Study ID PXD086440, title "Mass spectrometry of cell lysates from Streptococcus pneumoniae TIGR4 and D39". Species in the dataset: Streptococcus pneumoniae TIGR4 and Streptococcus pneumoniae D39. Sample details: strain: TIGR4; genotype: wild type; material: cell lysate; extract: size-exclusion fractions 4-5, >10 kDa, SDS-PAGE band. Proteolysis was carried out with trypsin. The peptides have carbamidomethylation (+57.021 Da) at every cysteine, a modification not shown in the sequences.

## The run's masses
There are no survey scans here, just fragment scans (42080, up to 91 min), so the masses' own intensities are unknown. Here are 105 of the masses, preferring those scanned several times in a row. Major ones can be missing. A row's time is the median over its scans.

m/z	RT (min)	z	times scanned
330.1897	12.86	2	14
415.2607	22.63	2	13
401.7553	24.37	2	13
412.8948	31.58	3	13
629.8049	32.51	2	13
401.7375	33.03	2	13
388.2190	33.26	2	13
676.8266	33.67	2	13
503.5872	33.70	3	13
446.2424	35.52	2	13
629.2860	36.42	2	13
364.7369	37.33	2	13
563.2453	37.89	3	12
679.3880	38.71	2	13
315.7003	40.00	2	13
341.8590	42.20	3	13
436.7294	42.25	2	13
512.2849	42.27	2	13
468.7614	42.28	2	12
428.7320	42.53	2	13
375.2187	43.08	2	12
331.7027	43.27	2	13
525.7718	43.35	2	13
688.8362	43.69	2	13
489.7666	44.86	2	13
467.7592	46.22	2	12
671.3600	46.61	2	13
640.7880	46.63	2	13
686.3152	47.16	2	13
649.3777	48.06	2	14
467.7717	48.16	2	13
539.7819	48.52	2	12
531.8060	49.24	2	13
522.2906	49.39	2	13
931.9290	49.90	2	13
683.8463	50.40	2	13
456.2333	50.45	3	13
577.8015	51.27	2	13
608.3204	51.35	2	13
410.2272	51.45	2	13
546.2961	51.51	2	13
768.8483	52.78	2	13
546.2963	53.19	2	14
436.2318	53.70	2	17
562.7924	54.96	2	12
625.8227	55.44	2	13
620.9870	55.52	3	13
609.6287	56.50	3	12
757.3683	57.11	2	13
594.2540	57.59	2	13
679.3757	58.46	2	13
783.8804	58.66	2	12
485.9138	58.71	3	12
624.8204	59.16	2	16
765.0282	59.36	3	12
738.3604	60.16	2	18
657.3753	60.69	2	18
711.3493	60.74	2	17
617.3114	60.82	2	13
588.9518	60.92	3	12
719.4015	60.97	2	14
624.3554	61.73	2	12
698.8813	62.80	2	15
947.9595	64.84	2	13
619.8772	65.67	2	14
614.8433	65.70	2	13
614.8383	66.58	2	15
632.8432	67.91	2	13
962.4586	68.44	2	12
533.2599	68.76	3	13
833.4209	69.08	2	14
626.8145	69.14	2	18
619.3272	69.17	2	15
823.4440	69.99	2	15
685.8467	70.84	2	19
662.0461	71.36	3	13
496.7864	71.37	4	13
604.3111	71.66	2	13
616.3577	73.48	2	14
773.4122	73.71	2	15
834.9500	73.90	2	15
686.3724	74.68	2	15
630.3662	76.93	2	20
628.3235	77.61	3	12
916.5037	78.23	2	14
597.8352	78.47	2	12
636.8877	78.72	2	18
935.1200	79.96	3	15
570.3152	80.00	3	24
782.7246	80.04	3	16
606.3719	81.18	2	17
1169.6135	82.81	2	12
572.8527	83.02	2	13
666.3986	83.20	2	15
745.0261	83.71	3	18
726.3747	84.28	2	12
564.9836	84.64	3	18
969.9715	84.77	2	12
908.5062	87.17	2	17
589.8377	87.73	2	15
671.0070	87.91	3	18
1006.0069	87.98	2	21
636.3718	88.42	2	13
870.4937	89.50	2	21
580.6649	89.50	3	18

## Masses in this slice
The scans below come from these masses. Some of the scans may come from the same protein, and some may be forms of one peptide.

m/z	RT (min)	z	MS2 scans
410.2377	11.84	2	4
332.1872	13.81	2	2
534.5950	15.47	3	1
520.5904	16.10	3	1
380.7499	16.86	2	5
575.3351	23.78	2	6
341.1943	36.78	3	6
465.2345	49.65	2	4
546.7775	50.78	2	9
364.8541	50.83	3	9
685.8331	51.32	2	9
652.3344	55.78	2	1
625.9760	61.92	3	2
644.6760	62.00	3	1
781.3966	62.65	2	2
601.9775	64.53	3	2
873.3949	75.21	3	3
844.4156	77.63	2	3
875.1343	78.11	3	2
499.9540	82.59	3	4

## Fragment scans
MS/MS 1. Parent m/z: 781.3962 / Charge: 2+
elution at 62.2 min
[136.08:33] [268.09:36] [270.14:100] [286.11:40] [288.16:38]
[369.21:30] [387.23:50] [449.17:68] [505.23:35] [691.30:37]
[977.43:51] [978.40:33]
Top candidate: TSVVVVGTQWGDEGK
Est. probability: 90%
Interpreted peaks: 505.23 y5 | 691.30 y6 | 977.43 y9 | 288.16 b3 | 387.23 b4 | 270.14 b3-H2O | 369.21 b4-H2O

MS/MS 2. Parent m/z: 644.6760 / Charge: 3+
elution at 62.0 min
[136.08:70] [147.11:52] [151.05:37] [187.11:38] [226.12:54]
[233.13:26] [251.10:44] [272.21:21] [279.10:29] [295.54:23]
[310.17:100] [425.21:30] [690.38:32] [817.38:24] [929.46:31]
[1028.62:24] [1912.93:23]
Top candidate: KVDYIAANKIEYVDYK
Est. probability: 90%
Interpreted peaks: 147.11 y1 | 310.17 y2 | 425.21 y3 | 929.46 y7 | 690.38 b6 | 251.10 internal DY-CO | 279.10 internal DY | 136.08 immonium Y

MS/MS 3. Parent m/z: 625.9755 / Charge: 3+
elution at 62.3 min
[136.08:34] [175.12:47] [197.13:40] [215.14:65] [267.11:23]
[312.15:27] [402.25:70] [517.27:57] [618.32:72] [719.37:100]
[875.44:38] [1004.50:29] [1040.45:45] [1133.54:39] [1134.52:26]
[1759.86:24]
Top candidate: ELSYLHEEGVTTDNLR
Est. probability: 99%
Interpreted peaks: 175.12 y1 | 402.25 y3 | 517.27 y4 | 618.32 y5 | 719.37 y6 | 875.44 y8 | 1004.50 y9 | 1133.54 y10 | 312.15 b3-H2O | 215.14 a2 | 267.11 internal HE | 136.08 immonium Y

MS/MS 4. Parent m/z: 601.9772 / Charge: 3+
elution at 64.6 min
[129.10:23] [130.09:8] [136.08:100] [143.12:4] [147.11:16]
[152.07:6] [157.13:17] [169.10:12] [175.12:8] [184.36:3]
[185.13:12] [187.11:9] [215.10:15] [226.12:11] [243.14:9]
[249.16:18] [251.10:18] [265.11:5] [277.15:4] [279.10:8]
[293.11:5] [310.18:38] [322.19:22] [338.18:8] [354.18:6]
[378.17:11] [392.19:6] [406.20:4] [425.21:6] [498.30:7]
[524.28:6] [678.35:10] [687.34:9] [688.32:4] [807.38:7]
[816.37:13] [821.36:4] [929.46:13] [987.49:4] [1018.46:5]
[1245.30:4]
Compared with scan 2, the neutral mass is about 128.10 Da lighter. The peaks in common include scan 2's y1, y2, y3 and y7.
Top candidate: VDYIAANKIEYVDYK
Est. probability: 99%
Interpreted peaks: 147.11 y1 | 310.18 y2 | 425.21 y3 | 524.28 y4 | 687.34 y5 | 816.37 y6 | 929.46 y7 | 215.10 b2 | 378.17 b3 | 129.10 y1-H2O | 130.09 y1-NH3 | 187.11 a2 | 157.13 internal IA-CO | 185.13 internal IA | 249.16 internal YI-CO | 251.10 internal DY-CO | 277.15 internal YI | 279.10 internal DY | 293.11 internal EY | 406.20 internal IEY | 136.08 immonium Y

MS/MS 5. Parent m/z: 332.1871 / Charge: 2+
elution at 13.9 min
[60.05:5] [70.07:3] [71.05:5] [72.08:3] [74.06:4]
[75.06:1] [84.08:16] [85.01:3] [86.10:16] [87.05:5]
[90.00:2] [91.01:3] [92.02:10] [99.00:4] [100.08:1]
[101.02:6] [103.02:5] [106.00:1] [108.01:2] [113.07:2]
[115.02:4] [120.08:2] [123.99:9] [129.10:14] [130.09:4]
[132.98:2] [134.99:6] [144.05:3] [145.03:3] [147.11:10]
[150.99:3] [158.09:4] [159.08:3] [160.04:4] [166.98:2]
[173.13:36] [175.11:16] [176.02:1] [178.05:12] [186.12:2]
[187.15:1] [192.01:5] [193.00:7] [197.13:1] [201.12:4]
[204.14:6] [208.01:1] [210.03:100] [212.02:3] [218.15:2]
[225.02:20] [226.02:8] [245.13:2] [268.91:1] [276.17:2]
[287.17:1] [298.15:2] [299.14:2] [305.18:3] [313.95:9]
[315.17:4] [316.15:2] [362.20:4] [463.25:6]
Top candidate: VTGTSAK
Est. probability: 90%
Interpreted peaks: 147.11 y1 | 218.15 y2 | 305.18 y3 | 463.25 y5 | 201.12 b2 | 129.10 y1-H2O | 130.09 y1-NH3 | 173.13 a2 | 72.08 immonium V | 74.06 immonium T

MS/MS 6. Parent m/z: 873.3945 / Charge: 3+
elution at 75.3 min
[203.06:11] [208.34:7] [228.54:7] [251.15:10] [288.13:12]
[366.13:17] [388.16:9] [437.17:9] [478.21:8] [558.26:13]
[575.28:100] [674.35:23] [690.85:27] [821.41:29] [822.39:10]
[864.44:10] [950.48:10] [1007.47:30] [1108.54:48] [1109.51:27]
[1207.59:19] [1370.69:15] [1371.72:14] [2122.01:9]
Top candidate: SDYANGSYFDKYVTGEFVPTSDR
Est. probability: 90%
Interpreted peaks: 575.28 y5 | 674.35 y6 | 821.41 y7 | 1007.47 y9 | 1108.54 y10 | 1207.59 y11 | 203.06 b2 | 366.13 b3 | 437.17 b4 | 558.26 y5-NH3

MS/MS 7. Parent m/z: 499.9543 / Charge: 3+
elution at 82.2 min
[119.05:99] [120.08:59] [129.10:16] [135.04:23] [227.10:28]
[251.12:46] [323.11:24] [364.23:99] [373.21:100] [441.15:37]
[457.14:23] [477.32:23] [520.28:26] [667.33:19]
Top candidate: LHLIPSGIFFPEK
Est. probability: 90%
Interpreted peaks: 373.21 y3 | 520.28 y4 | 364.23 b3 | 477.32 b4 | 129.10 y1-H2O | 227.10 internal PE | 120.08 immonium F

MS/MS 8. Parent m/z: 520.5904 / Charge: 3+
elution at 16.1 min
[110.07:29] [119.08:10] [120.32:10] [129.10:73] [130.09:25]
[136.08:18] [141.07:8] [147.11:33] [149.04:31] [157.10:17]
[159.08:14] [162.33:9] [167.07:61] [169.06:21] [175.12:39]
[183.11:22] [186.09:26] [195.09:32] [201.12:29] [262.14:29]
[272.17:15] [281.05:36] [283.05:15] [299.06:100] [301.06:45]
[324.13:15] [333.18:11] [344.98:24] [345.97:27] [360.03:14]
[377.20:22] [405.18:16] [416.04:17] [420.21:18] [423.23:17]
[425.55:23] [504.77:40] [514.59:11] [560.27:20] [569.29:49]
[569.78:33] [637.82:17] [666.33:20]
Top candidate: EVGHEYGTTTGRPR
Est. probability: 99%
Interpreted peaks: 175.12 y1 | 272.17 y2 | 423.23 y8++ | 504.77 y9++ | 569.29 y10++ | 637.82 y11++ | 425.55 y11+++ | 666.33 y12++ | 560.27 y10-H2O++ | 405.18 b4-H2O | 201.12 a2 | 514.59 precursor-H2O+++ | 324.13 internal GHE | 110.07 immonium H | 136.08 immonium Y

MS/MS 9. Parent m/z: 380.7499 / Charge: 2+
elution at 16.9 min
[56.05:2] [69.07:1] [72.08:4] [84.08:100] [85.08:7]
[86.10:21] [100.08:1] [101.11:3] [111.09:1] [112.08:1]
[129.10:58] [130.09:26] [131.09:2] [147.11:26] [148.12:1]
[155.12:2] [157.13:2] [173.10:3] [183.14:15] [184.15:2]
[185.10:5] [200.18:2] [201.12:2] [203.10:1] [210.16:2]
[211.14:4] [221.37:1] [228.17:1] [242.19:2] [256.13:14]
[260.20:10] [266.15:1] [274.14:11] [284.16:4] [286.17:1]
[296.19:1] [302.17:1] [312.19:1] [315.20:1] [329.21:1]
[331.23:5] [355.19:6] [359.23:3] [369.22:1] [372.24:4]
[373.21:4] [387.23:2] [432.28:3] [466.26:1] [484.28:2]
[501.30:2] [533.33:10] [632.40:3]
Top candidate: KVTTAIK
Est. probability: 99%
Interpreted peaks: 147.11 y1 | 260.20 y2 | 331.23 y3 | 432.28 y4 | 533.33 y5 | 632.40 y6 | 228.17 b2 | 329.21 b3 | 501.30 b5 | 129.10 y1-H2O | 130.09 y1-NH3 | 210.16 b2-H2O | 211.14 b2-NH3 | 312.19 b3-NH3 | 484.28 b5-NH3 | 101.11 a1 | 200.18 a2 | 372.24 precursor-NH3++ | 256.13 internal TTA-H2O | 274.14 internal TTA | 286.17 internal TAI | 373.21 internal VTTA | 387.23 internal TTAI | 72.08 immonium V | 84.08 immonium K-NH3 | 86.10 immonium L/I

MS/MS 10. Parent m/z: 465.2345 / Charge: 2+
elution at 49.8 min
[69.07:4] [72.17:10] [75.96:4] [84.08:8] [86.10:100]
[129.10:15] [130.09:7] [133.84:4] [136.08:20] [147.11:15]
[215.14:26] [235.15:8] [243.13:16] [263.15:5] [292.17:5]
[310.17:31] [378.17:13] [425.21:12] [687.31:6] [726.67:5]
Compared with scan 4, the neutral mass is about 874.46 Da lighter. The peaks in common include that scan's y1, y2 and y3.
Top candidate: IEYVDYK
Est. probability: 98%
Interpreted peaks: 147.11 y1 | 310.17 y2 | 425.21 y3 | 243.13 b2 | 129.10 y1-H2O | 130.09 y1-NH3 | 215.14 a2 | 378.17 internal YVD | 84.08 immonium K-NH3 | 86.10 immonium L/I | 136.08 immonium Y

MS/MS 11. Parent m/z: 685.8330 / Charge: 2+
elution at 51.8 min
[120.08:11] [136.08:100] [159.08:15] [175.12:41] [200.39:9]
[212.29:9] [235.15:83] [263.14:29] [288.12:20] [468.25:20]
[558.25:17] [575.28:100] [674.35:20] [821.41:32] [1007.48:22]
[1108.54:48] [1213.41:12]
Relative to scan 6, this peptide measures about 1247.51 Da lighter. Shared peaks include scan 6's y5, y6, y7, y9 and y10.
Top candidate: YVTGEFVPTSDR
Est. probability: 99%
Interpreted peaks: 175.12 y1 | 575.28 y5 | 674.35 y6 | 821.41 y7 | 1007.48 y9 | 1108.54 y10 | 263.14 b2 | 558.25 y5-NH3 | 235.15 a2 | 159.08 internal TG | 288.12 internal TGE | 120.08 immonium F | 136.08 immonium Y

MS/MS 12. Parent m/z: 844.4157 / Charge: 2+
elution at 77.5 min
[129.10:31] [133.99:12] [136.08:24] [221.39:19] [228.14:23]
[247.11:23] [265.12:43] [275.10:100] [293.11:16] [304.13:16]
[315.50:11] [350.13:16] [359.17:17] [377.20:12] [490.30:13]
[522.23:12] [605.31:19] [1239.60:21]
Top candidate: EYGVPFNYIDITEK
Est. probability: 90%
Interpreted peaks: 377.20 y3 | 605.31 y5 | 1239.60 y10 | 293.11 b2 | 350.13 b3 | 129.10 y1-H2O | 275.10 b2-H2O | 265.12 a2 | 359.17 internal PFN | 522.23 internal PFNY | 136.08 immonium Y

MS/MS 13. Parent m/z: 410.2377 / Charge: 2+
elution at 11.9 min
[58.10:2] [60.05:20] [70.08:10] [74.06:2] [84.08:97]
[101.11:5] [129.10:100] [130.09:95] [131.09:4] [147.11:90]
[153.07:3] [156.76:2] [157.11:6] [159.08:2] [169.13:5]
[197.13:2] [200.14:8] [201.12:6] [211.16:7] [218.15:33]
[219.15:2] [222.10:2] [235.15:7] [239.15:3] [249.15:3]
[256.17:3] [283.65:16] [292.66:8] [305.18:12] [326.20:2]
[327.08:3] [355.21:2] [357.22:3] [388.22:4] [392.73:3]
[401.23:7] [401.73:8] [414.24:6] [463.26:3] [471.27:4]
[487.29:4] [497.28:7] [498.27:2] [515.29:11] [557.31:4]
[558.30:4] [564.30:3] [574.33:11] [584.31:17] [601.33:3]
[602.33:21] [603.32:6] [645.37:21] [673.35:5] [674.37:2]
Relative to scan 5, this peptide measures about 156.10 Da heavier. Shared peaks include scan 5's y1, y2, y3 and y5. Shifted by that mass: scan 5's b2 to 357.22 (b3 here).
Top candidate: RVTGTSAK
Est. probability: 99%
Interpreted peaks: 147.11 y1 | 218.15 y2 | 305.18 y3 | 463.26 y5 | 564.30 y6 | 256.17 b2 | 357.22 b3 | 414.24 b4 | 515.29 b5 | 602.33 b6 | 673.35 b7 | 129.10 y1-H2O | 130.09 y1-NH3 | 200.14 y2-H2O | 201.12 y2-NH3 | 388.22 y4-H2O | 645.37 y7-H2O | 239.15 b2-NH3 | 497.28 b5-H2O | 498.27 b5-NH3 | 249.15 b5-H2O++ | 584.31 b6-H2O | 292.66 b6-H2O++ | 487.29 a5 | 401.23 precursor-H2O++ | 74.06 immonium T | 84.08 immonium K-NH3 | 101.11 immonium K

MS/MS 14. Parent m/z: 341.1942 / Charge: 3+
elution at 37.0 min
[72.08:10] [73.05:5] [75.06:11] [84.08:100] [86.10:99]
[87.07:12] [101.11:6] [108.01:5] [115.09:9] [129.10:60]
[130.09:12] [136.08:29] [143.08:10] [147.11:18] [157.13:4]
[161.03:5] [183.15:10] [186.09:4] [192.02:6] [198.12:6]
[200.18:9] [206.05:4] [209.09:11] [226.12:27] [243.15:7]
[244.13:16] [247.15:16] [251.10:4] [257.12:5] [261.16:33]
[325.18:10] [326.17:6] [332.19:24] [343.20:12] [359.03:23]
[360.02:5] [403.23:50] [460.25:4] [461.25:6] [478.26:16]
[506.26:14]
Top candidate: KVDYIAANK
Est. probability: 99%
Interpreted peaks: 147.11 y1 | 261.16 y2 | 332.19 y3 | 403.23 y4 | 343.20 b3 | 506.26 b4 | 129.10 y1-H2O | 130.09 y1-NH3 | 243.15 y2-H2O | 244.13 y2-NH3 | 325.18 b3-H2O | 326.17 b3-NH3 | 101.11 a1 | 200.18 a2 | 478.26 a4 | 115.09 internal AA-CO | 143.08 internal AA | 186.09 internal AN | 72.08 immonium V | 84.08 immonium K-NH3 | 86.10 immonium L/I | 136.08 immonium Y

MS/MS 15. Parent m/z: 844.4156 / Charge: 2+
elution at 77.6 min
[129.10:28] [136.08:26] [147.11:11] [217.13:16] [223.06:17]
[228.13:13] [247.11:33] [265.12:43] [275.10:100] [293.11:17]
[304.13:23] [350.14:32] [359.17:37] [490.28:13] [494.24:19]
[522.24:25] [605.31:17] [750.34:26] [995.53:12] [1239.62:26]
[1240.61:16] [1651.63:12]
Same precursor as scan 12 and at about the same time. Shared peaks include that scan's b2, b3, y5 and y10.
Top candidate: EYGVPFNYIDITEK
Est. probability: 90%
Interpreted peaks: 147.11 y1 | 490.28 y4 | 605.31 y5 | 1239.62 y10 | 293.11 b2 | 350.14 b3 | 129.10 y1-H2O | 275.10 b2-H2O | 265.12 a2 | 359.17 internal PFN | 522.24 internal PFNY | 750.34 internal PFNYID | 136.08 immonium Y

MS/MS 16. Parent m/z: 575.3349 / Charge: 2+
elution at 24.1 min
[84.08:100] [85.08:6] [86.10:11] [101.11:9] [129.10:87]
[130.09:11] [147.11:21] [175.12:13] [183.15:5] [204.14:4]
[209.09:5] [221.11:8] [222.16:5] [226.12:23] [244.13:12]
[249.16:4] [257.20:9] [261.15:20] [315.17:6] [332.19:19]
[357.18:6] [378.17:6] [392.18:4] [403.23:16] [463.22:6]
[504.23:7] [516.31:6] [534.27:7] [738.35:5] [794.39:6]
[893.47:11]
Compared with scan 14, the neutral mass is about 128.09 Da heavier. Shared peaks include scan 14's y1, y2, y3 and y4.
Top candidate: KKVDYIAANK
Est. probability: 99%
Interpreted peaks: 147.11 y1 | 261.15 y2 | 332.19 y3 | 403.23 y4 | 516.31 y5 | 794.39 y7 | 893.47 y8 | 257.20 b2 | 129.10 y1-H2O | 130.09 y1-NH3 | 244.13 y2-NH3 | 315.17 y3-NH3 | 101.11 a1 | 392.18 internal DYI | 84.08 immonium K-NH3 | 86.10 immonium L/I

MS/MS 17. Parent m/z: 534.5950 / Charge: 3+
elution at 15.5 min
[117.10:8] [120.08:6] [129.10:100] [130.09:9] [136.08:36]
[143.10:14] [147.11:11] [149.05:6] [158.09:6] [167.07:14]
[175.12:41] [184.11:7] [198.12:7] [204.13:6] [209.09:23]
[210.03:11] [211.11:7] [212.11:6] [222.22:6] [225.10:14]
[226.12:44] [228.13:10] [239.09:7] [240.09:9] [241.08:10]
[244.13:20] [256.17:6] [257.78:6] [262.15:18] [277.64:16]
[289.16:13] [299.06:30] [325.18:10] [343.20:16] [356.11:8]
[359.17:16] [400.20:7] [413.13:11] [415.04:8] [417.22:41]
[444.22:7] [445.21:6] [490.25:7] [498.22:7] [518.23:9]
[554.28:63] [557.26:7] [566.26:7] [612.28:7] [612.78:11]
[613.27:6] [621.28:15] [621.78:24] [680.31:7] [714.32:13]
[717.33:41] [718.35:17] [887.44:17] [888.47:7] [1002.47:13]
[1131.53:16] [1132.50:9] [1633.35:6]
Top candidate: DKVQEDGLYHQNR
Est. probability: 99%
Interpreted peaks: 175.12 y1 | 289.16 y2 | 417.22 y3 | 554.28 y4 | 277.64 y4++ | 717.33 y5 | 359.17 y5++ | 887.44 y7 | 1002.47 y8 | 1131.53 y9 | 566.26 y9++ | 244.13 b2 | 343.20 b3 | 714.32 b12++ | 158.09 y1-NH3 | 400.20 y3-NH3 | 557.26 y9-H2O++ | 621.28 y10-H2O++ | 621.78 y10-NH3++ | 226.12 b2-H2O | 325.18 b3-H2O | 228.13 internal VQ | 136.08 immonium Y

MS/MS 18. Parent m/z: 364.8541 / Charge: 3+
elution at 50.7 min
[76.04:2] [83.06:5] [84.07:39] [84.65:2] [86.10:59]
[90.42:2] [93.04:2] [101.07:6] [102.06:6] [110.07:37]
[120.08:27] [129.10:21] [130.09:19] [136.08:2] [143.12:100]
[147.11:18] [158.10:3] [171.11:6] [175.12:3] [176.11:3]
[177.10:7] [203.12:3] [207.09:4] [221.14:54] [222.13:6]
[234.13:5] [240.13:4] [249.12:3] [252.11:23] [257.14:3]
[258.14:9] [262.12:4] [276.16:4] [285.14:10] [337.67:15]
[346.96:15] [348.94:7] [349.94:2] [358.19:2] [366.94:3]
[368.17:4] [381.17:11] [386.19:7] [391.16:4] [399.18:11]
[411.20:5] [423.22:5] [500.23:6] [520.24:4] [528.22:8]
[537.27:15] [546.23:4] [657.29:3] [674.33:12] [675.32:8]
Top candidate: GITFHNFEK
Est. probability: 99%
Interpreted peaks: 147.11 y1 | 276.16 y2 | 423.22 y3 | 537.27 y4 | 674.33 y5 | 337.67 y5++ | 411.20 y6++ | 171.11 b2 | 129.10 y1-H2O | 130.09 y1-NH3 | 258.14 y2-H2O | 520.24 y4-NH3 | 657.29 y5-NH3 | 143.12 a2 | 234.13 internal NF-CO | 252.11 internal HN | 257.14 internal FH-CO | 262.12 internal NF | 285.14 internal FH | 368.17 internal TFH-H2O | 386.19 internal TFH | 391.16 internal NFE | 399.18 internal FHN | 500.23 internal TFHN | 86.10 immonium L/I | 102.06 immonium E | 110.07 immonium H | 120.08 immonium F

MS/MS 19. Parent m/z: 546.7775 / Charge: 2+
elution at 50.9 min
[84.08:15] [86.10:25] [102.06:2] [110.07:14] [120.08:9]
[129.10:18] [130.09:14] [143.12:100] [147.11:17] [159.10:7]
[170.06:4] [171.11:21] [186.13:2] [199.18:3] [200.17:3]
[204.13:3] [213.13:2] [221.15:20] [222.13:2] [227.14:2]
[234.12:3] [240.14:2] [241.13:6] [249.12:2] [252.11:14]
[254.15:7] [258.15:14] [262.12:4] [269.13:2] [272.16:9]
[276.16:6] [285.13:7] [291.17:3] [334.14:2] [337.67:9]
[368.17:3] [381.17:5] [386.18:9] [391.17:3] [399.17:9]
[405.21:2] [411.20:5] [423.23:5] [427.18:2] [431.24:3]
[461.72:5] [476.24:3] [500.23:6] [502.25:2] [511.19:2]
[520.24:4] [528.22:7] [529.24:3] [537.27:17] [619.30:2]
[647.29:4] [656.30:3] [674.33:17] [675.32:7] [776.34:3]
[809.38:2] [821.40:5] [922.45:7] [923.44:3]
The same neutral mass as scan 18, in a different charge state and at about the same time. Recurring here: scan 18's b2, y1, y2, y3, y4, y5, y5++ and y6++.
Top candidate: GITFHNFEK
Est. probability: 99%
Interpreted peaks: 147.11 y1 | 276.16 y2 | 423.23 y3 | 537.27 y4 | 674.33 y5 | 337.67 y5++ | 821.40 y6 | 411.20 y6++ | 922.45 y7 | 461.72 y7++ | 171.11 b2 | 272.16 b3 | 129.10 y1-H2O | 130.09 y1-NH3 | 405.21 y3-H2O | 520.24 y4-NH3 | 656.30 y5-H2O | 254.15 b3-H2O | 143.12 a2 | 249.12 internal TF | 252.11 internal HN | 262.12 internal NF | 285.13 internal FH | 368.17 internal TFH-H2O | 386.18 internal TFH | 500.23 internal TFHN | 528.22 internal HNFE | 86.10 immonium L/I | 102.06 immonium E | 110.07 immonium H | 120.08 immonium F

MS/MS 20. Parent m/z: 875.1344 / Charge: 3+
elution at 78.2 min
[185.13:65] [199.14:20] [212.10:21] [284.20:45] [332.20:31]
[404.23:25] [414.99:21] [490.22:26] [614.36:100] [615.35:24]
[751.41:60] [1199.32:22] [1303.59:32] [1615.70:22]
Top candidate: LAVAPNGSISYINDVSASIHPITQR
Est. probability: 60%
Not ruled out: something unlisted [40%]
Interpreted peaks: 404.23 y3 | 614.36 y5 | 751.41 y6 | 185.13 b2 | 284.20 b3 | 212.10 internal PN

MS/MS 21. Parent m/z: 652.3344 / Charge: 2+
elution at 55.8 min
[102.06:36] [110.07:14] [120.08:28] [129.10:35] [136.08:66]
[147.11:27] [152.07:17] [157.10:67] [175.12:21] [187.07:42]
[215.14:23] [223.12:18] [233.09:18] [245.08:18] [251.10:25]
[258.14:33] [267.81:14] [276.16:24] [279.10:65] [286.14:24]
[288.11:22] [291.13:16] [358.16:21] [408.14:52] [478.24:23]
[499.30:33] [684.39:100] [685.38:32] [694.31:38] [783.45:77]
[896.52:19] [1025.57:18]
Top candidate: YDELVANPNIR
Est. probability: 99%
Interpreted peaks: 175.12 y1 | 499.30 y4 | 684.39 y6 | 783.45 y7 | 896.52 y8 | 1025.57 y9 | 279.10 b2 | 408.14 b3 | 251.10 a2 | 245.08 internal DE | 358.16 internal DEL | 102.06 immonium E | 136.08 immonium Y

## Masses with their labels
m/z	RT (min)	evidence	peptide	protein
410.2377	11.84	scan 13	RVTGTSAK	rpsR
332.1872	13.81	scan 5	VTGTSAK	rpsR
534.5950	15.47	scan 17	DKVQEDGLYHQNR	nrdE
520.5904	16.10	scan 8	EVGHEYGTTTGRPR	purA
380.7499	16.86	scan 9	KVTTAIK	rpsR
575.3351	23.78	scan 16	KKVDYIAANK	rpsR
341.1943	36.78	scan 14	KVDYIAANK	rpsR
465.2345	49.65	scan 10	IEYVDYK	rpsR
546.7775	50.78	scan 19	GITFHNFEK	nrdE
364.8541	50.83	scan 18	GITFHNFEK	nrdE
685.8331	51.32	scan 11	YVTGEFVPTSDR	nrdE
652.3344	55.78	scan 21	YDELVANPNIR	nrdE
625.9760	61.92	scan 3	ELSYLHEEGVTTDNLR	purA
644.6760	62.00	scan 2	KVDYIAANKIEYVDYK	rpsR
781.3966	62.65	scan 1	TSVVVVGTQWGDEGK	purA
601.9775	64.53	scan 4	VDYIAANKIEYVDYK	rpsR
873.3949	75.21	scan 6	SDYANGSYFDKYVTGEFVPTSDR	nrdE
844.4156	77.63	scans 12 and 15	EYGVPFNYIDITEK	nrdE
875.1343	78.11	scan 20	LAVAPNGSISYINDVSASIHPITQR (uncertain)	nrdE, if the peptide is right
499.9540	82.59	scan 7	LHLIPSGIFFPEK	purA

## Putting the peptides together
- Scans 1, 3, 7 and 8: 4 peptides of Adenylosuccinate synthetase (purA, Q04N48). These scans cover residues 2-16, 52-64, 82-97 and 291-304 of its 428 residues.
- Scans 2, 4, 5, 9, 10, 13, 14 and 16: 8 peptides of Small ribosomal subunit protein bS18 (rpsR, Q04JL0). These scans cover residues 13-29, 48-55 and 59-65 of its 79 residues.
- Scans 6, 11, 12, 15, 17, 18, 19 and 21: 6 peptides of Ribonucleoside-diphosphate reductase (nrdE, A0A0H2ZNG8). These scans cover residues 311-335, 511-542 and 563-575 of its 719 residues. Scan 20 may belong here too.